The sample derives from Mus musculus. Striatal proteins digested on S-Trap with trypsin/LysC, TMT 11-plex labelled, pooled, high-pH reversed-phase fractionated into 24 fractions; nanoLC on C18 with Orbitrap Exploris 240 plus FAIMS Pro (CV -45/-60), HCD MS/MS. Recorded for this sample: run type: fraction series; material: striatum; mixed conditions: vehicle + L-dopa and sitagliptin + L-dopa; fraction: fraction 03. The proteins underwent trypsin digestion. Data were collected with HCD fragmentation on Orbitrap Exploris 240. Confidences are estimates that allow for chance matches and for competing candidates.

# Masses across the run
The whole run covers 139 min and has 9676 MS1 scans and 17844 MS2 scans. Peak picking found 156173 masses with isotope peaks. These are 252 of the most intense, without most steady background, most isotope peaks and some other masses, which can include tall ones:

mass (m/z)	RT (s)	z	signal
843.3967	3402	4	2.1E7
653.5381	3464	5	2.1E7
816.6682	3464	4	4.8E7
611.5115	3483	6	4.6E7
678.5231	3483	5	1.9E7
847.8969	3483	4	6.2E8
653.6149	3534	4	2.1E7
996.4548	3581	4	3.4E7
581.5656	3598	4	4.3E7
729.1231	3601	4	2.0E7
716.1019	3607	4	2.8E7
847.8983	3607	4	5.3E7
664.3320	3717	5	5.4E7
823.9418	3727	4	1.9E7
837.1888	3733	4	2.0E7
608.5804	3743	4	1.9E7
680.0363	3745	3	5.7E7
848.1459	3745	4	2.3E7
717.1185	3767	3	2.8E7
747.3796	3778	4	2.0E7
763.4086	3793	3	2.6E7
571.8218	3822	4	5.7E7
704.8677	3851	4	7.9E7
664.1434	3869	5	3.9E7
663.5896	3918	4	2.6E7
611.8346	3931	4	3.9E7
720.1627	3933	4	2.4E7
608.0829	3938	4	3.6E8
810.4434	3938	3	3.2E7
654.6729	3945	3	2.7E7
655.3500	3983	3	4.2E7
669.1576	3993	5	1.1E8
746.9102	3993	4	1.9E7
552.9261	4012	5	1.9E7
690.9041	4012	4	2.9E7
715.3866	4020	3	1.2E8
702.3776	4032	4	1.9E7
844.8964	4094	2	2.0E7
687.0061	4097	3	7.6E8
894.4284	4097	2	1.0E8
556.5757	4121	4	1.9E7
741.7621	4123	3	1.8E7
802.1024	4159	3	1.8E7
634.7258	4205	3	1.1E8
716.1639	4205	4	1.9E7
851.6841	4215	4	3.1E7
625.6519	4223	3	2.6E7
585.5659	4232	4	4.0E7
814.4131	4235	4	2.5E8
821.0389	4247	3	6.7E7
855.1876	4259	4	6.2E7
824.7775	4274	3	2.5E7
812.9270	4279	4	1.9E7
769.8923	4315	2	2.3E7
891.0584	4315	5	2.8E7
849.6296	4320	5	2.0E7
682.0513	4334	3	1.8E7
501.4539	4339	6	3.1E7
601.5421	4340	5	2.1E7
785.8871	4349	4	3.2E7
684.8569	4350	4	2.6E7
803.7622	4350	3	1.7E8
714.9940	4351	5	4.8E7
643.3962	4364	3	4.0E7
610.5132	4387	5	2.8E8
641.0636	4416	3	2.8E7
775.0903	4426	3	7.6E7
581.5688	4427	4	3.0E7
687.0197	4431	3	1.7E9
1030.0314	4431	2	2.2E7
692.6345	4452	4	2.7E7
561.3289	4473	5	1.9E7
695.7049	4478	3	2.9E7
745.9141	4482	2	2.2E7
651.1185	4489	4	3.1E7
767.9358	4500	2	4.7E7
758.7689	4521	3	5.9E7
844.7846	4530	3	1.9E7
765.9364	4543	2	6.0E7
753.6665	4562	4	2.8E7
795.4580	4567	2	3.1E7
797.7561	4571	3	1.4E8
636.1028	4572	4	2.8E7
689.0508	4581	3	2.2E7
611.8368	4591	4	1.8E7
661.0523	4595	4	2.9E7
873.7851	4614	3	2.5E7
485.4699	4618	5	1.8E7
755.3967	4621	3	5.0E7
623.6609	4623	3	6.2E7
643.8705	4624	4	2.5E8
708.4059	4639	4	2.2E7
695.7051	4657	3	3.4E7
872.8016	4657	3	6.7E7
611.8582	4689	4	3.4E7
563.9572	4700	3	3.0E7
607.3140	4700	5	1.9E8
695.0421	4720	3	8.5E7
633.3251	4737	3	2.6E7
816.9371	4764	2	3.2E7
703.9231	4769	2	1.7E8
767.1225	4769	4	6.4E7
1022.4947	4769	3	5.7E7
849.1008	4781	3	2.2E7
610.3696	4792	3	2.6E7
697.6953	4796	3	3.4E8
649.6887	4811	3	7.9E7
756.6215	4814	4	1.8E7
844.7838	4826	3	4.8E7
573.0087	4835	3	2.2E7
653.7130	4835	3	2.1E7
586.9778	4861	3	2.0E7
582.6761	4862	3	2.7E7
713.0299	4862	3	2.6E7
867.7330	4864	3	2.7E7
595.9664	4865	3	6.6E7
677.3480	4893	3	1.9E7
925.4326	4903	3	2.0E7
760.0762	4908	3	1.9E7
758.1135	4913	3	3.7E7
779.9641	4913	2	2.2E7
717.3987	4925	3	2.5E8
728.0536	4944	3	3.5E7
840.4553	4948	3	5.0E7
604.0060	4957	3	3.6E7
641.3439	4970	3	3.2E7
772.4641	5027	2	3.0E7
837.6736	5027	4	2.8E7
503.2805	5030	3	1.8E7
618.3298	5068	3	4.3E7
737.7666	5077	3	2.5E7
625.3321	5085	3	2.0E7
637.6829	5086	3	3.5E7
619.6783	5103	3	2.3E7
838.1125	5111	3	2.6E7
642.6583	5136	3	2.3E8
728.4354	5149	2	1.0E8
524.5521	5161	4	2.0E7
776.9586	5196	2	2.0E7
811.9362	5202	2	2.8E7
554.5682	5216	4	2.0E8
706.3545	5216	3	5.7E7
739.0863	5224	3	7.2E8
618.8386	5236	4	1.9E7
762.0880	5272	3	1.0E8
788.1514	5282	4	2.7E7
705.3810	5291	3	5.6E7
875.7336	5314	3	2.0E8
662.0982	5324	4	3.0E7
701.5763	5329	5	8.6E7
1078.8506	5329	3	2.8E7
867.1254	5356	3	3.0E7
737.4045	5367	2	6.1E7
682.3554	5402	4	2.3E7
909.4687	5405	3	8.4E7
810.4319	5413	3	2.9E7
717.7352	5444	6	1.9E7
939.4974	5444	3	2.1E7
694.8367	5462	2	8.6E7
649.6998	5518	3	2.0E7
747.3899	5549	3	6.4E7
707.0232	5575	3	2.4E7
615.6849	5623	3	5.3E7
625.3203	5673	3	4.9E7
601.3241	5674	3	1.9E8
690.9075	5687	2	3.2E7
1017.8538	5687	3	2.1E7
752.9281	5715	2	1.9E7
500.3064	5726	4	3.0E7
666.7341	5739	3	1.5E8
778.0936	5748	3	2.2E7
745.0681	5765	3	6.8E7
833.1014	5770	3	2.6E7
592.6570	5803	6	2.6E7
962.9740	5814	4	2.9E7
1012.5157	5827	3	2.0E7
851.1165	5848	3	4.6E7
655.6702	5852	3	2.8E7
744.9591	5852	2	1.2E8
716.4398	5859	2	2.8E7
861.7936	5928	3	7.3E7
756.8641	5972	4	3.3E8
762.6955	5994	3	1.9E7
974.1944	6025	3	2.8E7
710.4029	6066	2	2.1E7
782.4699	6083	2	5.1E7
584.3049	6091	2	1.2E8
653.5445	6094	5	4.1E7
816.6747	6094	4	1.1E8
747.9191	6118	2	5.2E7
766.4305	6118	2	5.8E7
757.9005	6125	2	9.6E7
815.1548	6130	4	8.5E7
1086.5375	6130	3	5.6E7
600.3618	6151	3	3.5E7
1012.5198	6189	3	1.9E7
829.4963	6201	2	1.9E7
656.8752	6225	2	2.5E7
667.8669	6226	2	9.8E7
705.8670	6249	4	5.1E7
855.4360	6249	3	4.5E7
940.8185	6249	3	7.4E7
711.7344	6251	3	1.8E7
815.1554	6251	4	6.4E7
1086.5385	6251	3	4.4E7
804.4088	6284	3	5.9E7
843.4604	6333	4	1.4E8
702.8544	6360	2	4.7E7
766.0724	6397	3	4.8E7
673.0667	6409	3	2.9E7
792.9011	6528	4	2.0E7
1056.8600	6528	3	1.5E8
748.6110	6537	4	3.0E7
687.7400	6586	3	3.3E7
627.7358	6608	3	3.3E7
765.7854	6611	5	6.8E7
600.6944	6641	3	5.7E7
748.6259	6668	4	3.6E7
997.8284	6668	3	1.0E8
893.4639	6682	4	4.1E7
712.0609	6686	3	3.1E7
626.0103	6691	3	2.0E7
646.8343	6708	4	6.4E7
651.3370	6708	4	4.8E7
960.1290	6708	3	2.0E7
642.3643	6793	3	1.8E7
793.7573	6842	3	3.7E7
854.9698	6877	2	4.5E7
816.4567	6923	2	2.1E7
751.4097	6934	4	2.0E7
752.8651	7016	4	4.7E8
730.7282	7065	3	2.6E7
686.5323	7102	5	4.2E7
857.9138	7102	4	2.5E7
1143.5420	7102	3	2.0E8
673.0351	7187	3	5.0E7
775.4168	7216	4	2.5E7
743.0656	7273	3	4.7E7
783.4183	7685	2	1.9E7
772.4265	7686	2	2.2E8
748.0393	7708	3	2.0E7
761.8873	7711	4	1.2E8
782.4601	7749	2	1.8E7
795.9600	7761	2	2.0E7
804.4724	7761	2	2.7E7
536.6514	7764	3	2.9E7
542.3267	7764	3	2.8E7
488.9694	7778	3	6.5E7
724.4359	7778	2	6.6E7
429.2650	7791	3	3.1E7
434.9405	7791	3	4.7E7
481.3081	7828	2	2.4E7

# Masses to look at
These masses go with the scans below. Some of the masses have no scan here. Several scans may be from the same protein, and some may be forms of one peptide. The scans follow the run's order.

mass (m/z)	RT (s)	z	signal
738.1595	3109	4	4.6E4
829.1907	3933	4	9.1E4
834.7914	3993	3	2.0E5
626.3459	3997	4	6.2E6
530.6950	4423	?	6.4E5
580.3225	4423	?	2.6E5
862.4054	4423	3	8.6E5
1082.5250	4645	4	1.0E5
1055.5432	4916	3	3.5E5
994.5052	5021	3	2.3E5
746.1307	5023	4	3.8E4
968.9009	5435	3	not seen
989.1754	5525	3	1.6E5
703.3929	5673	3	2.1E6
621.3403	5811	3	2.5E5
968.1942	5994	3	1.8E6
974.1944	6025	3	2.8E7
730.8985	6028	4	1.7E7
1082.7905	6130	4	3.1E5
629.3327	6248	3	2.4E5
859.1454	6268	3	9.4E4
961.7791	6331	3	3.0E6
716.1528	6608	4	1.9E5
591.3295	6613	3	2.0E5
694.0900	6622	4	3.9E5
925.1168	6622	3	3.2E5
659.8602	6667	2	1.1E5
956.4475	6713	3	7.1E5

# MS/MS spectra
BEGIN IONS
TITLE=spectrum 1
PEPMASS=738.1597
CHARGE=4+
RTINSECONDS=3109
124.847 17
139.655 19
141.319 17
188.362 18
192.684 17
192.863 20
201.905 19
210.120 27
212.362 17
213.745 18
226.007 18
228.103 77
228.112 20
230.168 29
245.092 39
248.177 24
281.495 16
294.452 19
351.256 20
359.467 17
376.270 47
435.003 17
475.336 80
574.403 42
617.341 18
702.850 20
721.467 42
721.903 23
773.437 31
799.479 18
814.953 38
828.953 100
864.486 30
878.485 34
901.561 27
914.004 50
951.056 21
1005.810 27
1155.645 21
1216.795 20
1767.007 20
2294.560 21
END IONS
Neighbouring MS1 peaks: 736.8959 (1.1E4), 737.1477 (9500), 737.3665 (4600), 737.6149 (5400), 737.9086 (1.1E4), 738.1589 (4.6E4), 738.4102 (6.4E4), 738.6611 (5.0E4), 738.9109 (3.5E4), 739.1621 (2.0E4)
Likeliest peptide: [+229.1629]-K[+229.1629]RGHVFEESQVAGTPM[+15.9949]FVVK[+229.1629] [probable]
Annotated peaks:
mz,ion
828.953,b10++
475.336,y2
914.004,b12++
376.270,y1
721.467,y4
574.403,y3
878.485,b11++
230.168,cleaved tag
901.561,y6-CH4SO

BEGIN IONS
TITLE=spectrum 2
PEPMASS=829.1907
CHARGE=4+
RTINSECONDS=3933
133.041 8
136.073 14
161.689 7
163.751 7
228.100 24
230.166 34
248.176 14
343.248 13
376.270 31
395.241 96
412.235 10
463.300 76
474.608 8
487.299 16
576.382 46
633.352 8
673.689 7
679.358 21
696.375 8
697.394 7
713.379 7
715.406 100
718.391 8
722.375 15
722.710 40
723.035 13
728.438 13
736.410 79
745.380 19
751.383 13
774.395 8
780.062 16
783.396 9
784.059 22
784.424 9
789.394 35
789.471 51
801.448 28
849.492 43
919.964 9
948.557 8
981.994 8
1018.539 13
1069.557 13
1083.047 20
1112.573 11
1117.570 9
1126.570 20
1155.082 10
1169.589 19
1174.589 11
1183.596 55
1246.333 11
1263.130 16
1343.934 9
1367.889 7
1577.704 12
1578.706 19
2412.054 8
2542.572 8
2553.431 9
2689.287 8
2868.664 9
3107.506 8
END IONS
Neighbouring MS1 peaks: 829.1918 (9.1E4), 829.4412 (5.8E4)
Likeliest peptide: [+229.1629]-K[+229.1629]SDPVVSYRETVSEESNVLC[+57.0215]LSK[+229.1629] [probable]
Annotated peaks:
mz,ion
395.241,b3++
736.410,y4
463.300,y2
1183.596,b17++
789.471,b3
576.382,y3
849.492,y5
789.394,b17+++
230.166,cleaved tag
376.270,y1
801.448,b10-H2O++
679.358,b14+++
1126.570,b16++
1263.130,y20++
722.375,b15+++
136.073,imm Y
1018.539,b14++
751.383,b16+++
1174.589,b17-H2O++
1117.570,b16-H2O++
981.994,y15-NH3++
948.557,y6
133.041,imm C(cam)

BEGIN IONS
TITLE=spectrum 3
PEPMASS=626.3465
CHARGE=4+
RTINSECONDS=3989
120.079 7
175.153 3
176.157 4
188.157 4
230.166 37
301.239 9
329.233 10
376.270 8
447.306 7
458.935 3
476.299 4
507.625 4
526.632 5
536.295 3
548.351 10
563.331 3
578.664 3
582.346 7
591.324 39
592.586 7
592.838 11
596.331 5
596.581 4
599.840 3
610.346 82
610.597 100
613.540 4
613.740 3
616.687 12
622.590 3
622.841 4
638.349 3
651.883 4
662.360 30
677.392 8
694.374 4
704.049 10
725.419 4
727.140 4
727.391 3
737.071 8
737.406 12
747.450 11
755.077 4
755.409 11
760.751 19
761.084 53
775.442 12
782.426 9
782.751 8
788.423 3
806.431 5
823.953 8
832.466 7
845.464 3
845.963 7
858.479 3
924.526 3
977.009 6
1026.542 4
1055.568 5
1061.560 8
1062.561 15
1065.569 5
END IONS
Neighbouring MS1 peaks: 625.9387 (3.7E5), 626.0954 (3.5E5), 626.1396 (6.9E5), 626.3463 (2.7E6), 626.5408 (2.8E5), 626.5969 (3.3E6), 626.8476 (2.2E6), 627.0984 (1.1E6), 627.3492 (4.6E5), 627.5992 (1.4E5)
Likeliest peptide: [+229.1629]-VFDAIM[+15.9949]NFRK[+229.1629]EETAK[+229.1629] [confident]
Annotated peaks:
mz,ion
610.597,parent-CH4SO++++ isotope
610.346,parent-CH4SO++++
591.324,b3
230.166,cleaved tag
662.360,b4
775.442,b5
747.450,a5
329.233,b1
548.351,y3
301.239,a1
376.270,y1
677.392,y4
582.346,y6++
120.079,imm F
447.306,y2
806.431,y5
476.299,b2
725.419,y8-NH3++
651.883,y7-NH3++
858.479,b6-CH4SO
563.331,a3
788.423,y5-H2O

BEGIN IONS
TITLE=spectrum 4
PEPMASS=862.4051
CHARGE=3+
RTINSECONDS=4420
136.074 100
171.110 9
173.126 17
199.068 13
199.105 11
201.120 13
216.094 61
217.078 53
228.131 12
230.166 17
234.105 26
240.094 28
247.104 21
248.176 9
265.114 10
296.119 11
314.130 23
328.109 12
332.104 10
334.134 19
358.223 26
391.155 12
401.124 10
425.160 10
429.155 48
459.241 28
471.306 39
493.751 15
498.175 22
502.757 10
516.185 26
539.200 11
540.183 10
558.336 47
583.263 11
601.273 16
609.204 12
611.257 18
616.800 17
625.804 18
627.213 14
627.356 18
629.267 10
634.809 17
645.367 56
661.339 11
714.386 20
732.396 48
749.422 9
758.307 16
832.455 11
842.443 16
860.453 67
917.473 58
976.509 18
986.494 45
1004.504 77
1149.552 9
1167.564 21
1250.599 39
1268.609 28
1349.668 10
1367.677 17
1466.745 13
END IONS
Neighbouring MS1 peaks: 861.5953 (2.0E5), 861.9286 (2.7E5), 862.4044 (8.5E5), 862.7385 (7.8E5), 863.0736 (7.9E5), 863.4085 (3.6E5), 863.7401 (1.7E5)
Likeliest peptide: [+229.1629]-QLSSSQGSYTVVQPTDDSLEQS [confident]
Annotated peaks:
mz,ion
136.074,imm Y
1004.504,b8
860.453,b6
216.094,y2-H2O
917.473,b7
645.367,b4
217.078,y2-NH3
732.396,b5
429.155,internal-PTDD
558.336,b3
986.494,b8-H2O
1250.599,b10-H2O
471.306,b2
1268.609,b10
234.105,y2
516.185,internal-PTDDS
358.223,b1
314.130,internal-PTD
1167.564,b9
247.104,internal-YT-H2O
714.386,b5-H2O
627.356,b4-H2O
976.509,a8
173.126,internal-LS-CO
1367.677,b11
230.166,cleaved tag
842.443,b6-H2O
1466.745,b12
201.120,internal-LS
228.131,internal-VQ
199.105,internal-PT
832.455,a6
296.119,internal-PTD-H2O
332.104,internal-TDD
629.267,internal-PTDDSL
1349.668,b11-H2O
265.114,internal-YT
1149.552,b9-H2O
171.110,internal-PT-CO

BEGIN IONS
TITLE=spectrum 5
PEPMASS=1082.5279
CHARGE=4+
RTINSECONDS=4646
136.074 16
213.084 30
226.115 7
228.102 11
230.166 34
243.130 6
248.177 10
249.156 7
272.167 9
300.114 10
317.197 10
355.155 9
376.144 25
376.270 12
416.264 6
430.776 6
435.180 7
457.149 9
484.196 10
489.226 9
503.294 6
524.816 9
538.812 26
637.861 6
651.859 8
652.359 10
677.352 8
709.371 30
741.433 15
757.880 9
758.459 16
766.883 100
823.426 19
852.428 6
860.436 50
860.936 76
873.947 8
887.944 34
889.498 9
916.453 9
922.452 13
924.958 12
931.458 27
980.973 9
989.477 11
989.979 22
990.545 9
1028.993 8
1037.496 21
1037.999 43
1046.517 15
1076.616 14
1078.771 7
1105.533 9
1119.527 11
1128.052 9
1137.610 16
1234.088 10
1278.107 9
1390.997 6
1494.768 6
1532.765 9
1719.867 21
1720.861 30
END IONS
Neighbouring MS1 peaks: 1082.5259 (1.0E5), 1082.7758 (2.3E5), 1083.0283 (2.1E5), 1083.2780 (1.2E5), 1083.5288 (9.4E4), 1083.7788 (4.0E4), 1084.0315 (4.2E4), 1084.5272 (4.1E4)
Likeliest peptide: [+229.1629]-SVSK[+229.1629]SEPEDDIESPDYIEEPGAEEVFTMPERK[+229.1629] [confident]
Annotated peaks:
mz,ion
766.883,b10++
860.936,y13++ isotope
860.436,y13++
1037.999,b15++ isotope
887.944,b12++
230.166,cleaved tag
213.084,internal-PD
709.371,b9++
1720.861,y13 isotope
931.458,b13++
538.812,b6++
376.144,internal-PDY
989.979,y15++ isotope
1037.496,b15++
1719.867,y13
823.426,b11++
1137.610,y7
136.074,imm Y
758.459,y4
741.433,y4-NH3
1076.616,b6
922.452,b13-H2O++
376.270,y1
924.958,y14++
989.477,y15++
484.196,internal-PGAEE
300.114,internal-SPD
652.359,b8++ isotope
317.197,b1
1532.765,b10
889.498,y5
489.226,internal-PDYI
457.149,internal-PEDD
355.155,internal-EPGA
990.545,y6
757.880,b10-H2O++
651.859,b8++
1028.993,b15-NH3++
226.115,internal-PGA
430.776,b4++
1494.768,y10
416.264,b2
243.130,internal-IE
503.294,b3

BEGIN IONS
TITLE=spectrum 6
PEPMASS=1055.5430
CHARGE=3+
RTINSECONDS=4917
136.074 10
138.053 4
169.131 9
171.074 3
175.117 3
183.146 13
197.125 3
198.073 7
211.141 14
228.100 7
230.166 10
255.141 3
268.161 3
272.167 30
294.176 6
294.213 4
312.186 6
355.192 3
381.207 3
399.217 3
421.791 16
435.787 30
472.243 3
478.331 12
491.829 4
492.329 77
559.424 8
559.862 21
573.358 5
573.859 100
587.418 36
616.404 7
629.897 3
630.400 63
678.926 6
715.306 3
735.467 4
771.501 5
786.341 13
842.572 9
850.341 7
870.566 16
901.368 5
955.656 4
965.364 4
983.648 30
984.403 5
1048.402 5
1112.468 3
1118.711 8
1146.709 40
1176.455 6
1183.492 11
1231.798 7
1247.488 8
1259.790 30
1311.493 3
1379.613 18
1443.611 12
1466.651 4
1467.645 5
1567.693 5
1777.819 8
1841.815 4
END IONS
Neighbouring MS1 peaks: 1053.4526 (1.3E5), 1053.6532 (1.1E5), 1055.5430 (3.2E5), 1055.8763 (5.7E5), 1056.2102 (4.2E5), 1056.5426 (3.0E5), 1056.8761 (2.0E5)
Likeliest peptide: [+229.1629]-K[+229.1629]PSVLYLPLTSPVAQM[+15.9949]DAC[+57.0215]M[+15.9949]AEPR [confident]
Annotated peaks:
mz,ion
573.859,b6++
492.329,b5++
630.400,b7++
1146.709,b6
587.418,b1
983.648,b5
272.167,y2
435.787,b4++
1259.790,b7
870.566,b4
211.141,internal-LP
786.341,y7-CH4SO
183.146,internal-LP-CO
1443.611,y13-CH4SO
136.074,imm Y
230.166,cleaved tag
169.131,internal-PV-CO
842.572,a4
1118.711,a6
1247.488,y11-CH4SO
559.424,a1
850.341,y7
1231.798,a7
294.176,internal-PLT-H2O
1176.455,y10-CH4SO
678.926,b8++
312.186,internal-PLT
1048.402,y9-CH4SO
901.368,y8-CH4SO
771.501,b3
965.364,y8
1841.815,y17-CH4SO
735.467,b9++
294.213,b1++
955.656,a5
268.161,internal-PVA
197.125,internal-PV
175.117,y1
1311.493,y11
355.192,internal-SPVA
255.141,y2-NH3
472.243,y4
715.306,y6-CH4SO
399.217,internal-PLTS

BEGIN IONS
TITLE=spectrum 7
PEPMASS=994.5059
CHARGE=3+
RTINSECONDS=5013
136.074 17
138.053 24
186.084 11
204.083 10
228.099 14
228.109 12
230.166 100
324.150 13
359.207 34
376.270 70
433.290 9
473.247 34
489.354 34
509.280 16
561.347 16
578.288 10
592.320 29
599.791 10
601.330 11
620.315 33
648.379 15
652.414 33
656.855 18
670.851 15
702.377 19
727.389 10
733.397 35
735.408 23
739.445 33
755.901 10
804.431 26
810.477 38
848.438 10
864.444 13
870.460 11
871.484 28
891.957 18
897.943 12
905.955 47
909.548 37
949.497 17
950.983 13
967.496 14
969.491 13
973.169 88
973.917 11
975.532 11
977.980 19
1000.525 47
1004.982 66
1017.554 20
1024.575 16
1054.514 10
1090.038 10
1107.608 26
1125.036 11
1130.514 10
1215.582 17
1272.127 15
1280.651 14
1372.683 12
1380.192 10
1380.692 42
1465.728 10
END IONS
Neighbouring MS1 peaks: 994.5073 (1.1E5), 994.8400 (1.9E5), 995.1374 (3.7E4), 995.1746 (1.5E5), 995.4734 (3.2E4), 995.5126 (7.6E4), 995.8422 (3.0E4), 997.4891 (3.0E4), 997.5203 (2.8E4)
Likeliest peptide: [+229.1629]-ENFLAGRPPELGQGDM[+15.9949]DVASYLK[+229.1629] [confident]
Annotated peaks:
mz,ion
230.166,cleaved tag
973.169,parent-CH4SO+++
376.270,y1
1000.525,b7-NH3
905.955,b15++
810.477,y5
909.548,y6
733.397,b4
359.207,b1
473.247,b2
489.354,y2
652.414,y3
739.445,y4
620.315,b3
592.320,a3
804.431,b5
1107.608,y8-CH4SO
1017.554,b7
136.074,imm Y
509.280,b7++
1024.575,y7
670.851,b10++
324.150,internal-PPE
186.084,internal-GQ
755.901,b12++
727.389,b11++
848.438,b14++

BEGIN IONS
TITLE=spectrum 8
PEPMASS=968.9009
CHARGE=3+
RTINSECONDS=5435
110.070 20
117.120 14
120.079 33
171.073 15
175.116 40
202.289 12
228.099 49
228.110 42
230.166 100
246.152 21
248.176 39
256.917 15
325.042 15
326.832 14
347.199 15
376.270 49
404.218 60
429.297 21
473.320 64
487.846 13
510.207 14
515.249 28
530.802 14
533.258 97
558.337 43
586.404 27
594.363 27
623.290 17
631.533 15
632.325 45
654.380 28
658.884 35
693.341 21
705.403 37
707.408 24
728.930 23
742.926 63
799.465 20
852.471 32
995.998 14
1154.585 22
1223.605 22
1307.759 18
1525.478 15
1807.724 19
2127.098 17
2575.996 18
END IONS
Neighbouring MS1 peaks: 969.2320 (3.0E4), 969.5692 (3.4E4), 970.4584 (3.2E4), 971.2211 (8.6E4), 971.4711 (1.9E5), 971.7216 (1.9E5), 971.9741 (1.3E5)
Likeliest peptide: [+229.1629]-SVSLVK[+229.1629]DEPALPPEGELVLPK[+229.1629] [probable]
Annotated peaks:
mz,ion
230.166,cleaved tag
473.320,y2
742.926,b10++
376.270,y1
658.884,b8++
654.380,y10++
586.404,y3
594.363,b7++
707.408,b9++
799.465,b11++
1307.759,y10
623.290,internal-PPEGEL
510.207,internal-PPEGE

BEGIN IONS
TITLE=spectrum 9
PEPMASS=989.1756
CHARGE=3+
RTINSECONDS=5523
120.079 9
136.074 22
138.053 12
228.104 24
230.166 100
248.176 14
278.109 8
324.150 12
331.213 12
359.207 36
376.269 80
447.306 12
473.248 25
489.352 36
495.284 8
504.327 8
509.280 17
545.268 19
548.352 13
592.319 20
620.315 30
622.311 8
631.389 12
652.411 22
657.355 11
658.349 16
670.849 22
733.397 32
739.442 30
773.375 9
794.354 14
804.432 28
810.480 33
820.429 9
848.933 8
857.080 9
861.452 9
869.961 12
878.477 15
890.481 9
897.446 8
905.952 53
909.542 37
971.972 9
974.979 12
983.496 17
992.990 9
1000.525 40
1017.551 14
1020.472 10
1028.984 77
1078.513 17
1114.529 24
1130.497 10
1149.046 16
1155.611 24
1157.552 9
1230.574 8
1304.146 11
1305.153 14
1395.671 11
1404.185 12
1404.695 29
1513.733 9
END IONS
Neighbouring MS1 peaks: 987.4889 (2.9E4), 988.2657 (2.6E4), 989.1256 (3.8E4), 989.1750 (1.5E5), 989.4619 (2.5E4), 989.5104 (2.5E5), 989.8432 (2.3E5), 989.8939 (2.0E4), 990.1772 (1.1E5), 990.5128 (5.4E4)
Relative to scan 7, the neutral mass is about 15.99 Da lighter. The peaks in common include scan 7's b10++, b15++, y1, y2, y3, y4, y5 and y6.
Likeliest peptide: [+229.1629]-ENFLAGRPPELGQGDMDVASYLK[+229.1629] [confident]
Annotated peaks:
mz,ion
230.166,cleaved tag
376.269,y1
1028.984,b17++
905.952,b15++
1000.525,b7-NH3
909.542,y6
359.207,b1
489.352,y2
810.480,y5
733.397,b4
739.442,y4
620.315,b3
804.432,b5
473.248,b2
1155.611,y8
136.074,imm Y
652.411,y3
670.849,b10++
592.319,a3
1078.513,b18++
509.280,b7++
983.496,parent-NH3+++
1149.046,b20-NH3++
1017.551,b7
974.979,y16++
331.213,a1
324.150,internal-PPE
1304.146,y22++
1020.472,b17-NH3++
1157.552,b20++
861.452,b6
120.079,imm F
622.311,internal-PPELGQ
1230.574,b21-NH3++
897.446,b15-NH3++

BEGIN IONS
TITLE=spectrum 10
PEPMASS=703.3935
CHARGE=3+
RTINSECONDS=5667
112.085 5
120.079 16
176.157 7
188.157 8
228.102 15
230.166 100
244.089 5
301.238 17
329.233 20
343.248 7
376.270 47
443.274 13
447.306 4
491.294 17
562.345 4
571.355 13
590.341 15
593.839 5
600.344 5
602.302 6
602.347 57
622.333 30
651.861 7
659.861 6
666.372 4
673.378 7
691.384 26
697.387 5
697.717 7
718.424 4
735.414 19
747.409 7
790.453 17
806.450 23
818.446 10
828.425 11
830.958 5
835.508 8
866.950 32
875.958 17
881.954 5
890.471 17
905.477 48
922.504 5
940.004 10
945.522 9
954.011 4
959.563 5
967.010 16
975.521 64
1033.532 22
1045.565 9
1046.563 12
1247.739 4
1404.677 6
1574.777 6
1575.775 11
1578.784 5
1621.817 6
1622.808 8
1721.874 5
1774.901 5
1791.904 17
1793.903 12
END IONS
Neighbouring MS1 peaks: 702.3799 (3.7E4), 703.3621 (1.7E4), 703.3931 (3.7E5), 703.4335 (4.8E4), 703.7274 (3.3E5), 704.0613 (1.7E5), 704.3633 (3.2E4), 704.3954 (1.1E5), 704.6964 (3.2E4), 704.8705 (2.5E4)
Likeliest peptide: [+229.1629]-VNFTVDQIRAIMDK[+229.1629] [confident]
Annotated peaks:
mz,ion
230.166,cleaved tag
602.347,y8++
905.477,b6
376.270,y1
866.950,b13++
622.333,y3
691.384,b4
806.450,y5
1033.532,b7
329.233,b1
735.414,y4
491.294,y2
790.453,b5
890.471,y13++
301.238,a1
120.079,imm F
590.341,b3
443.274,b2
945.522,y6-NH3
651.861,b9++
673.378,b4-H2O
697.717,parent-NH3+++
659.861,y9++
244.089,internal-DQ
881.954,y13-NH3++
697.387,parent-H2O+++
593.839,y8-NH3++
112.085,imm R-NH3
562.345,a3

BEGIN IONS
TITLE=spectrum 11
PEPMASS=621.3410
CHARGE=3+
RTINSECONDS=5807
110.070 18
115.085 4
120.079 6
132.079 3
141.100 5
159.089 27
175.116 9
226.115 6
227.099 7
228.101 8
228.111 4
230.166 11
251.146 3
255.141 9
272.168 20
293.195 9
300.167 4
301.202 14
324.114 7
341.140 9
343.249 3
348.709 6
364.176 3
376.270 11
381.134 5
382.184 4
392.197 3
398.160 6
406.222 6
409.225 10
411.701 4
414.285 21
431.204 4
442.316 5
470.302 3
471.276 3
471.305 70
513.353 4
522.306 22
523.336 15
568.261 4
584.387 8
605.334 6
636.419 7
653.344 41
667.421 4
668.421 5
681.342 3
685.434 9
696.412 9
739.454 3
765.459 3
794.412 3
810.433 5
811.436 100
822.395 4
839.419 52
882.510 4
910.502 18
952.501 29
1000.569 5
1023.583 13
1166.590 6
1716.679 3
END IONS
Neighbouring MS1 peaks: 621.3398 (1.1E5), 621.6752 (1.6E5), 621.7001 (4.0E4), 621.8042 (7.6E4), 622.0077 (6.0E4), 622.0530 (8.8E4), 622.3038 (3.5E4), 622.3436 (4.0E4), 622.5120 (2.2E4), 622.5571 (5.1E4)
Likeliest peptide: [+229.1629]-ALGPQDVLWMLHPR [confident]
Annotated peaks:
mz,ion
811.436,b6
471.305,b3
839.419,y6
653.344,y5
952.501,y7
159.089,imm W
522.306,y4
414.285,b2
272.168,y2
110.070,imm H
910.502,b7
301.202,b1
1023.583,b8
230.166,cleaved tag
409.225,y3
696.412,b5
341.140,internal-PQD
255.141,y2-NH3
175.116,y1
1166.590,y9
398.160,internal-GPQD
226.115,internal-PQ
668.421,a5
822.395,y6-NH3
882.510,a7
568.261,internal-WMLH
411.701,y6-NH3++
431.204,internal-LWM
382.184,internal-MLH
300.167,internal-LW
794.412,b6-NH3
392.197,y3-NH3
251.146,internal-LH

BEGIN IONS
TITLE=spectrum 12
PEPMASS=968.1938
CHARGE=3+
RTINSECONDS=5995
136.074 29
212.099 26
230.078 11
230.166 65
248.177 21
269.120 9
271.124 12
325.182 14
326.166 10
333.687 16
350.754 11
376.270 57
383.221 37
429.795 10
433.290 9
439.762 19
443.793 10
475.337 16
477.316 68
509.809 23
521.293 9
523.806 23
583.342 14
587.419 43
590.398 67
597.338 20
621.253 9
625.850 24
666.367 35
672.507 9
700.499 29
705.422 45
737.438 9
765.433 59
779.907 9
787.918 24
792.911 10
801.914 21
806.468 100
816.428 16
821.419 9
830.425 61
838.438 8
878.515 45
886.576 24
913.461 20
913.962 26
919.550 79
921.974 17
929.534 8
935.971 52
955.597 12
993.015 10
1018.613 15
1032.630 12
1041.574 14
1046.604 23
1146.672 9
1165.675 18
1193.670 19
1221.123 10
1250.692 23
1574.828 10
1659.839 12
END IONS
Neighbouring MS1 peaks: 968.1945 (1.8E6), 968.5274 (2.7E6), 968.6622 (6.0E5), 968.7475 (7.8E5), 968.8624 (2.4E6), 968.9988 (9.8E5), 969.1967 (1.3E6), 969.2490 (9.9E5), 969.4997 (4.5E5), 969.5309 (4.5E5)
Likeliest peptide: [+229.1629]-K[+229.1629]IWC[+57.0215]FGPDGT[-18.0106]GPNILTDITK[+229.1629] [possible]; [+229.1629]-K[+229.1629]IWC[+57.0215]FGPD[-18.0106]GTGPNILTDITK[+229.1629] [unlikely]
Annotated peaks (best match):
mz,ion
806.468,y5
919.550,y6
477.316,y2
590.398,y3
230.166,cleaved tag
830.425,b11++
376.270,y1
935.971,b13++
705.422,y4
587.419,b1
700.499,b2
212.099,internal-PN
886.576,b3
625.850,b6++
1250.692,b6
1046.604,b4
523.806,b4++
801.914,b10++
597.338,b5++
1193.670,b5
1165.675,a5
1018.613,a4
325.182,internal-PNI
1032.630,y7
1659.839,b11
350.754,b2++
443.793,b3++
792.911,b10-H2O++
672.507,a2
269.120,internal-GPN
1146.672,y8
821.419,b11-H2O++

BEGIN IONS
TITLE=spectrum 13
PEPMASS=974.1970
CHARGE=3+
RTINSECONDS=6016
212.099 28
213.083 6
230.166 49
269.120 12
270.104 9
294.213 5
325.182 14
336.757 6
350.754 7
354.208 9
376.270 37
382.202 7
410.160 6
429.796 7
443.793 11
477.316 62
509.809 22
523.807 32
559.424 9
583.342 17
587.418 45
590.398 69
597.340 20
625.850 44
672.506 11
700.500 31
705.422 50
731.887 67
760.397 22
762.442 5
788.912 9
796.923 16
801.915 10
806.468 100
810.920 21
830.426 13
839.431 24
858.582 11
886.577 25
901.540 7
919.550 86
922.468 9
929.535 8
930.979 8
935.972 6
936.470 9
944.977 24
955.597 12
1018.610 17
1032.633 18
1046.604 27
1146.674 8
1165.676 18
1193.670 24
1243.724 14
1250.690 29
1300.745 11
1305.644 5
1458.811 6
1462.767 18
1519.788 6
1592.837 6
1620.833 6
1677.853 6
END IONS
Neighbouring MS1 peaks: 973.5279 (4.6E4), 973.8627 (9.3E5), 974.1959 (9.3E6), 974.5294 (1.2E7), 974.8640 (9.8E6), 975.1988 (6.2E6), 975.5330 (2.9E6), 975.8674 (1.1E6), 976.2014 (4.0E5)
Likeliest peptide: [+229.1629]-K[+229.1629]IWC[+57.0215]FGPDGTGPNILTDITK[+229.1629] [confident]
Annotated peaks:
mz,ion
806.468,y5
919.550,y6
590.398,y3
731.887,b8++
477.316,y2
705.422,y4
230.166,cleaved tag
587.418,b1
625.850,b6++
376.270,y1
523.807,b4++
700.500,b2
1250.690,b6
212.099,internal-PN
1046.604,b4
886.577,b3
1193.670,b5
839.431,b11++
944.977,b13++
760.397,b9++
810.920,b10++
597.340,b5++
1165.676,a5
1032.633,y7
1462.767,b8
1018.610,a4
1243.724,y9
325.182,internal-PNI
830.426,b11-H2O++
269.120,internal-GPN
1300.745,y10
672.506,a2
858.582,a3
443.793,b3++
801.915,b10-H2O++
270.104,internal-GPD
559.424,a1
936.470,b13-NH3++
1146.674,y8
901.540,y6-H2O
350.754,b2++
382.202,internal-GPNI
1519.788,b9
935.972,b13-H2O++
1458.811,y12
1677.853,b11
1592.837,a10
213.083,internal-PD
1620.833,b10
294.213,b1++

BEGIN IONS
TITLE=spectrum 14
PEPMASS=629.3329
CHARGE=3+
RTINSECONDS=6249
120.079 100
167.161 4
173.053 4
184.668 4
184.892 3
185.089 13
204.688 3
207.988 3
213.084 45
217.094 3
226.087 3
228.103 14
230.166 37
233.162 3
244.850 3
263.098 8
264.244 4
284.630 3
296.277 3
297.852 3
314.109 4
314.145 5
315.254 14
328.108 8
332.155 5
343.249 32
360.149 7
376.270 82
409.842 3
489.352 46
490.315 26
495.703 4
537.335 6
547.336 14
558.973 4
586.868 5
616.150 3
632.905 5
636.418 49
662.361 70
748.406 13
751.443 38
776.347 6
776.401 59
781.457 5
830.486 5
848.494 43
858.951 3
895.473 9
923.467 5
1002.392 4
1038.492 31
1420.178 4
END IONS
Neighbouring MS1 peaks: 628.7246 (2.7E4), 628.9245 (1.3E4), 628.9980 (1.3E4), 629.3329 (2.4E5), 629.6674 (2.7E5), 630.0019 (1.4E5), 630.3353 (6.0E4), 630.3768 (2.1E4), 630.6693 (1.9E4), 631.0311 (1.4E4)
Likeliest peptide: [+229.1629]-IFGDNFDPDFIK[+229.1629] [confident]
Annotated peaks:
mz,ion
120.079,imm F
376.270,y1
662.361,b4
776.401,b5
636.418,y3
489.352,y2
213.084,internal-DP
848.494,y5
751.443,y4
230.166,cleaved tag
343.249,b1
1038.492,b7
490.315,b2
315.254,a1
547.336,b3
748.406,a5
185.089,internal-DP-CO
895.473,a6
328.108,internal-DPD
263.098,internal-FD
360.149,internal-FDP
830.486,y5-H2O
923.467,b6
173.053,internal-GD

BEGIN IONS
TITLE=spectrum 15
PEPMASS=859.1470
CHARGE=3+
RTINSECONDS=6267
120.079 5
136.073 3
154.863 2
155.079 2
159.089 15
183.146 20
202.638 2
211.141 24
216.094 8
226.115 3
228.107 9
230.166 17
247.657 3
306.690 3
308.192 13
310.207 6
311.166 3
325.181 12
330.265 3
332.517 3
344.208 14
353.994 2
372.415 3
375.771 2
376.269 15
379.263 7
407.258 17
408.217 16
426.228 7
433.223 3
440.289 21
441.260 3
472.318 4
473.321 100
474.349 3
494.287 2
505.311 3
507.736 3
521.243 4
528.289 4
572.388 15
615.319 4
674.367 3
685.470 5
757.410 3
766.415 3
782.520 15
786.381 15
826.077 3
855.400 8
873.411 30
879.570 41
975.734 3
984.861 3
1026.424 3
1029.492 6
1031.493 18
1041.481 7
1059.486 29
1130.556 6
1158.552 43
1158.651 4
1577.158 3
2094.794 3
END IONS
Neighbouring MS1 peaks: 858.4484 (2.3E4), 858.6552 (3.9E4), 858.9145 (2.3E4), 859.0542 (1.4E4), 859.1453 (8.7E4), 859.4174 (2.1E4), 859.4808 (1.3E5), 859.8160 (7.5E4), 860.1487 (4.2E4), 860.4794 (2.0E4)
Likeliest peptide: [+229.1629]-NPSSGNSWVPLNTLPPLVPK[+229.1629] [confident]
Annotated peaks:
mz,ion
473.321,y2
1158.552,b9
879.570,y6
873.411,b7
1059.486,b8
211.141,internal-PL
440.289,y6++
183.146,internal-PL-CO
1031.493,a8
407.258,internal-PPLV
230.166,cleaved tag
376.269,y1
572.388,y3
159.089,imm W
782.520,y5
786.381,b6
344.208,b1
308.192,internal-LPP
325.181,internal-PLN
855.400,b7-H2O
216.094,internal-NT
1041.481,b8-H2O
426.228,internal-PLNT
310.207,internal-VPL
1130.556,a9
685.470,y4
528.289,b3
615.319,b4
441.260,b2

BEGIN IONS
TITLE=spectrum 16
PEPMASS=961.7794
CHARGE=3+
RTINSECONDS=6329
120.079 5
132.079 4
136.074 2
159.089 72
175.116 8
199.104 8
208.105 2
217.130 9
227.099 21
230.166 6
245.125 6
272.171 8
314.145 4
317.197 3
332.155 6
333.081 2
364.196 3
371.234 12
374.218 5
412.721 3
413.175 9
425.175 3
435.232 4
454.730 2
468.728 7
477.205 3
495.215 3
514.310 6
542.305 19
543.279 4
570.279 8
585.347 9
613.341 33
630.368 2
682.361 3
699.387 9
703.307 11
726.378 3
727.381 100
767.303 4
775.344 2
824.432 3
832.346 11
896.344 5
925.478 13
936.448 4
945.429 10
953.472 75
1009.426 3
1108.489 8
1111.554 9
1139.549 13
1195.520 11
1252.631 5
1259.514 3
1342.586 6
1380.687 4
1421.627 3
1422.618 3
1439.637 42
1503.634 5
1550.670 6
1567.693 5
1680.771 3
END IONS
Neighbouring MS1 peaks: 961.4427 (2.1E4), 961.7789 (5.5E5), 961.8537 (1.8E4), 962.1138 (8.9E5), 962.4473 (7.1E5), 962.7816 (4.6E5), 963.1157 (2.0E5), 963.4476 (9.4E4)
Likeliest peptide: [+229.1629]-SGPAANPEWIQPFSYLEC[+57.0215]GDLM[+15.9949]R [confident]
Annotated peaks:
mz,ion
727.381,b6
953.472,b8
159.089,imm W
1439.637,y12-CH4SO
613.341,b5
227.099,internal-PE
542.305,b4
925.478,a8
1139.549,b9
371.234,y3-CH4SO
1195.520,y10-CH4SO
832.346,y7-CH4SO
703.307,y6-CH4SO
945.429,y8-CH4SO
699.387,a6
1111.554,a9
585.347,a5
217.130,internal-PF-CO
413.175,internal-PEW
199.104,internal-PE-CO
175.116,y1
1108.489,y9-CH4SO
230.166,cleaved tag
332.155,internal-PFS
245.125,internal-PF
514.310,a4
1342.586,y11-CH4SO
1503.634,y12
120.079,imm F
374.218,b2
896.344,y7
1252.631,b10
1567.693,y13-CH4SO
767.303,y6
435.232,y3
314.145,internal-PFS-H2O
936.448,b8-NH3
1380.687,b11
543.279,y5-CH4SO
824.432,b7
1009.426,y8
495.215,internal-PFSY
317.197,b1
1259.514,y10
1680.771,y14-CH4SO
136.074,imm Y
333.081,internal-C[+57.0215]GD

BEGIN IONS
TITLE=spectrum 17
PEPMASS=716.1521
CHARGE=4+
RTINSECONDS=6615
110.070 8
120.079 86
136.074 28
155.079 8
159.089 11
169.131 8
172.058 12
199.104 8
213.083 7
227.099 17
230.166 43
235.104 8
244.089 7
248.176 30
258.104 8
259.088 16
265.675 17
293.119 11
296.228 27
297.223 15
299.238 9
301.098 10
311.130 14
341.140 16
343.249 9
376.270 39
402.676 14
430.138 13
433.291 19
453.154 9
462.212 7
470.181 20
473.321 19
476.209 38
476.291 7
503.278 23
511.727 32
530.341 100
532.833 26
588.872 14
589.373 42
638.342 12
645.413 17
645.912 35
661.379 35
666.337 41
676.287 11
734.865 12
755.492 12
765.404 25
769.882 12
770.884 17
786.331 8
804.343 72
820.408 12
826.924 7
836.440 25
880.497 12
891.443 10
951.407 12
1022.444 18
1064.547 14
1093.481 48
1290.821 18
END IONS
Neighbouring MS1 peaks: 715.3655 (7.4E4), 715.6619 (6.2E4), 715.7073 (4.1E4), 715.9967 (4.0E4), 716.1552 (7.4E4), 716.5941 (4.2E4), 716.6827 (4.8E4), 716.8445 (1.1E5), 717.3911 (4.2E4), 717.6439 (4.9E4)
Likeliest peptide: unassigned

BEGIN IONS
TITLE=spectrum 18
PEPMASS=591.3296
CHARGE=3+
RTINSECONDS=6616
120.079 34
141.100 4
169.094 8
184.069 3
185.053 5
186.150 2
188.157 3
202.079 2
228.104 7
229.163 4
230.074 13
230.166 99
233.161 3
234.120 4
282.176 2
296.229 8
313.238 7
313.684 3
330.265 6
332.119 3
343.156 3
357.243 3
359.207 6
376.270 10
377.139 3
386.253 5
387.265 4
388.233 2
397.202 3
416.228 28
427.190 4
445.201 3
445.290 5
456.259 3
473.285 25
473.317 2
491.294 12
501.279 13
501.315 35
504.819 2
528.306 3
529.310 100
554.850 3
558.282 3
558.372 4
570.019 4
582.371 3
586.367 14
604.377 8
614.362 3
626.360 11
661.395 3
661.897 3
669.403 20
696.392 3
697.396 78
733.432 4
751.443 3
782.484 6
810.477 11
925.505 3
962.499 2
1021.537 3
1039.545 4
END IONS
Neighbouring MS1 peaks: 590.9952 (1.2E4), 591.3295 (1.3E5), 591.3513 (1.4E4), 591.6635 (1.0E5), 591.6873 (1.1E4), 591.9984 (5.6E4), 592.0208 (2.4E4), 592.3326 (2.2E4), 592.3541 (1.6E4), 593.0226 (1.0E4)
Likeliest peptide: unidentified

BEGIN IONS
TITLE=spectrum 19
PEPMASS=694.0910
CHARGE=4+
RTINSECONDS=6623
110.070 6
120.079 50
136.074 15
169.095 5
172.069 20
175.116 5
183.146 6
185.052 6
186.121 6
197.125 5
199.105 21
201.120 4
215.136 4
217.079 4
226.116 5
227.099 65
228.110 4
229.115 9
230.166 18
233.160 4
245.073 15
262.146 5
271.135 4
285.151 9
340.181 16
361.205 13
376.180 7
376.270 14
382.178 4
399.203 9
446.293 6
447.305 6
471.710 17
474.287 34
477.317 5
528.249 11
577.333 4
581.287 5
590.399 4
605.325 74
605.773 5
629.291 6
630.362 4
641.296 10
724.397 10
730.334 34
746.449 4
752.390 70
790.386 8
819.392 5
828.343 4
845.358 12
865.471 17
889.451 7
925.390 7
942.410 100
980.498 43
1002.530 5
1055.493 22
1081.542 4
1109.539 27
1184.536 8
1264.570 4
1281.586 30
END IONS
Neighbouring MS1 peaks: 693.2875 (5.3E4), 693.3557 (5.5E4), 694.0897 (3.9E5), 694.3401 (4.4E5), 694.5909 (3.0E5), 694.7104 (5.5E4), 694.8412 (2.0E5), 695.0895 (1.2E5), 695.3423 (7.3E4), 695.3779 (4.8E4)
Likeliest peptide: [+229.1629]-MIMFLDELGNVPELPDTTEHSR [confident]
Annotated peaks:
mz,ion
942.410,y8
605.325,b3
752.390,b4
227.099,internal-PE
120.079,imm F
980.498,b6
474.287,b2
730.334,y6
1281.586,y11
1109.539,b7
1055.493,y9
199.105,internal-PE-CO
172.069,internal-GN
230.166,cleaved tag
865.471,b5
471.710,y8++
340.181,internal-PEL
245.073,internal-DE
361.205,b1
845.358,y7
724.397,a4
641.296,y11++
229.115,internal-LD
399.203,y3
285.151,internal-LGN
1184.536,y10
925.390,y8-NH3
376.180,internal-FLD
110.070,imm H
629.291,y5
446.293,a2
175.116,y1
197.125,internal-VP
262.146,y2
1081.542,a7
217.079,internal-DT
201.120,internal-LD-CO
577.333,a3
271.135,internal-GNV
382.178,y3-NH3
1264.570,y11-NH3

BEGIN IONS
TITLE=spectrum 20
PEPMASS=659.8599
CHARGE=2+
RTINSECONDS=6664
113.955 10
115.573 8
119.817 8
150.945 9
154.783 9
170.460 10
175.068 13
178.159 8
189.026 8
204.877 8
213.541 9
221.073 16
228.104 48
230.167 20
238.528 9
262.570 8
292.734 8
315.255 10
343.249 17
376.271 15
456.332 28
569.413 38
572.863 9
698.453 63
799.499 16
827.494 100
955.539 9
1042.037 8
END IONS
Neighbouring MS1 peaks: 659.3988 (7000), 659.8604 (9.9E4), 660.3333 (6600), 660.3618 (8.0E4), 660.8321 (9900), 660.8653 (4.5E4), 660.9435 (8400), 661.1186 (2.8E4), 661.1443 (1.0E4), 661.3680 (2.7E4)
Likeliest peptide: [+229.1629]-ILLEELASSD [confident]
Annotated peaks:
mz,ion
827.494,b5
698.453,b4
569.413,b3
456.332,b2
230.167,cleaved tag
343.249,b1
221.073,y2
799.499,a5
175.068,internal-SS
315.255,a1

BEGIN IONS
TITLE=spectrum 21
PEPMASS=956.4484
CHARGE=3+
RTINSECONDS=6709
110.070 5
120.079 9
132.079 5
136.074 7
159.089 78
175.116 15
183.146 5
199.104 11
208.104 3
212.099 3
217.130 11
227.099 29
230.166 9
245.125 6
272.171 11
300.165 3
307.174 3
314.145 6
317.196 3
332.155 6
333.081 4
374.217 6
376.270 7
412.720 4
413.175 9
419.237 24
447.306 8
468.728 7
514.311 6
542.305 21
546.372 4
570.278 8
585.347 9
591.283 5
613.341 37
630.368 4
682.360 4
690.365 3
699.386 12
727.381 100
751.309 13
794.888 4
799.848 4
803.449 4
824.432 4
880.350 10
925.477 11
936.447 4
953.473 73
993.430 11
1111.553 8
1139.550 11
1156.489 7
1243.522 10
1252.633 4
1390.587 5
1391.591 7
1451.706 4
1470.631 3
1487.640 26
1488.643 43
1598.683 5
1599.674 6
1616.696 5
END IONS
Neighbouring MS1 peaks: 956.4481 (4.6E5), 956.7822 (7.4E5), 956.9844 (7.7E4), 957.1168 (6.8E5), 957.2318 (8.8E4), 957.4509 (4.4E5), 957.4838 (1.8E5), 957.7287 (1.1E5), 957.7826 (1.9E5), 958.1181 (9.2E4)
Compared with scan 16, the neutral mass is about 15.99 Da lighter. The peaks in common include that scan's b4, b5, b6, b7, b8, b9, b10 and y1. Shifted by that mass: scan 16's y3 to 419.237, y6 to 751.309, y7 to 880.350, y8 to 993.430, y10 to 1243.522.
Likeliest peptide: [+229.1629]-SGPAANPEWIQPFSYLEC[+57.0215]GDLMR [confident]
Annotated peaks:
mz,ion
727.381,b6
159.089,imm W
953.473,b8
1488.643,y12 isotope
613.341,b5
227.099,internal-PE
1487.640,y12
419.237,y3
542.305,b4
175.116,y1
751.309,y6
699.386,a6
993.430,y8
925.477,a8
217.130,internal-PF-CO
1139.550,b9
272.171,internal-WI-CO
199.104,internal-PE-CO
1243.522,y10
880.350,y7
413.175,internal-PEW
120.079,imm F
230.166,cleaved tag
585.347,a5
1111.553,a9
1391.591,y11 isotope
136.074,imm Y
1156.489,y9
332.155,internal-PFS
514.311,a4
374.217,b2
245.125,internal-PF
1599.674,y13-NH3 isotope
314.145,internal-PFS-H2O
591.283,y5
1390.587,y11
1598.683,y13-NH3
936.447,b8-NH3
333.081,internal-C[+57.0215]GD
1252.633,b10
824.432,b7
317.196,b1
212.099,internal-NP
300.165,internal-WI

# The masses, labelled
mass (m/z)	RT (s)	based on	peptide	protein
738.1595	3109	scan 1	[+229.1629]-K[+229.1629]RGHVFEESQVAGTPM[+15.9949]FVVK[+229.1629]	Eef2
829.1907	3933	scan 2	[+229.1629]-K[+229.1629]SDPVVSYRETVSEESNVLC[+57.0215]LSK[+229.1629]	Eef2
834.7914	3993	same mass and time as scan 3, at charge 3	[+229.1629]-VFDAIM[+15.9949]NFRK[+229.1629]EETAK[+229.1629]	Eef2
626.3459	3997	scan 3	[+229.1629]-VFDAIM[+15.9949]NFRK[+229.1629]EETAK[+229.1629]	Eef2
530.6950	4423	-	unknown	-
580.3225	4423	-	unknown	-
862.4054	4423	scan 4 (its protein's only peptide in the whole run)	[+229.1629]-QLSSSQGSYTVVQPTDDSLEQS	Frmd8 (rests on one peptide)
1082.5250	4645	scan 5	[+229.1629]-SVSK[+229.1629]SEPEDDIESPDYIEEPGAEEVFTMPERK[+229.1629]	Nhsl2
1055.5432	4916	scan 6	[+229.1629]-K[+229.1629]PSVLYLPLTSPVAQM[+15.9949]DAC[+57.0215]M[+15.9949]AEPR	Nhsl2
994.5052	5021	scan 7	[+229.1629]-ENFLAGRPPELGQGDM[+15.9949]DVASYLK[+229.1629]	Fcsk
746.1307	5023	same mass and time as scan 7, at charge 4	[+229.1629]-ENFLAGRPPELGQGDM[+15.9949]DVASYLK[+229.1629]	Fcsk
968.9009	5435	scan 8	[+229.1629]-SVSLVK[+229.1629]DEPALPPEGELVLPK[+229.1629]	Nhsl2
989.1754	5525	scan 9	[+229.1629]-ENFLAGRPPELGQGDMDVASYLK[+229.1629]	Fcsk
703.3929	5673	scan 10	[+229.1629]-VNFTVDQIRAIMDK[+229.1629]	Eef2
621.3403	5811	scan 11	[+229.1629]-ALGPQDVLWMLHPR	Fcsk
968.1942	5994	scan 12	[+229.1629]-K[+229.1629]IWC[+57.0215]FGPDGT[-18.0106]GPNILTDITK[+229.1629] (site uncertain)	Eef2
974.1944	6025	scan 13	[+229.1629]-K[+229.1629]IWC[+57.0215]FGPDGTGPNILTDITK[+229.1629]	Eef2
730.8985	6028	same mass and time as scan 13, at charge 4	[+229.1629]-K[+229.1629]IWC[+57.0215]FGPDGTGPNILTDITK[+229.1629]	Eef2
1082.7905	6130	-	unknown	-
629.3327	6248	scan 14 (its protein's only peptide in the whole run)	[+229.1629]-IFGDNFDPDFIK[+229.1629]	Sgk3 (rests on one peptide)
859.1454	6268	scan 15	[+229.1629]-NPSSGNSWVPLNTLPPLVPK[+229.1629]	Nhsl2
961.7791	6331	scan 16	[+229.1629]-SGPAANPEWIQPFSYLEC[+57.0215]GDLM[+15.9949]R	Fcsk
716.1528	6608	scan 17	unknown	-
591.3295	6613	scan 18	unknown	-
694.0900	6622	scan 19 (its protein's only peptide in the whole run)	[+229.1629]-MIMFLDELGNVPELPDTTEHSR	Rasa1 (rests on one peptide)
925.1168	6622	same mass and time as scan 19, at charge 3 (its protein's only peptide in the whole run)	[+229.1629]-MIMFLDELGNVPELPDTTEHSR	Rasa1 (rests on one peptide)
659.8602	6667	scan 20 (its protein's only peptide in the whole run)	[+229.1629]-ILLEELASSD	Kdm2a (rests on one peptide)
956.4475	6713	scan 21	[+229.1629]-SGPAANPEWIQPFSYLEC[+57.0215]GDLMR	Fcsk

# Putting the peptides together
- Scans 1, 2, 3, 10, 12 and 13: 5 peptides of Elongation factor 2 (Eef2, P58252). These scans cover residues 2-15, 300-314, 572-594, 648-667 and 766-785 of its 858 residues.
- Scans 5, 6, 8 and 15: 4 peptides of NHS-like protein 2 (Nhsl2, B1AXH1). These scans cover residues 416-435, 573-593, 834-865 and 1001-1024 of its 1219 residues.
- Scans 7, 9, 11, 16 and 21: 3 peptides of L-fucose kinase (Fcsk, Q7TMC8). These scans cover residues 279-301, 499-512 and 626-648 of its 1090 residues.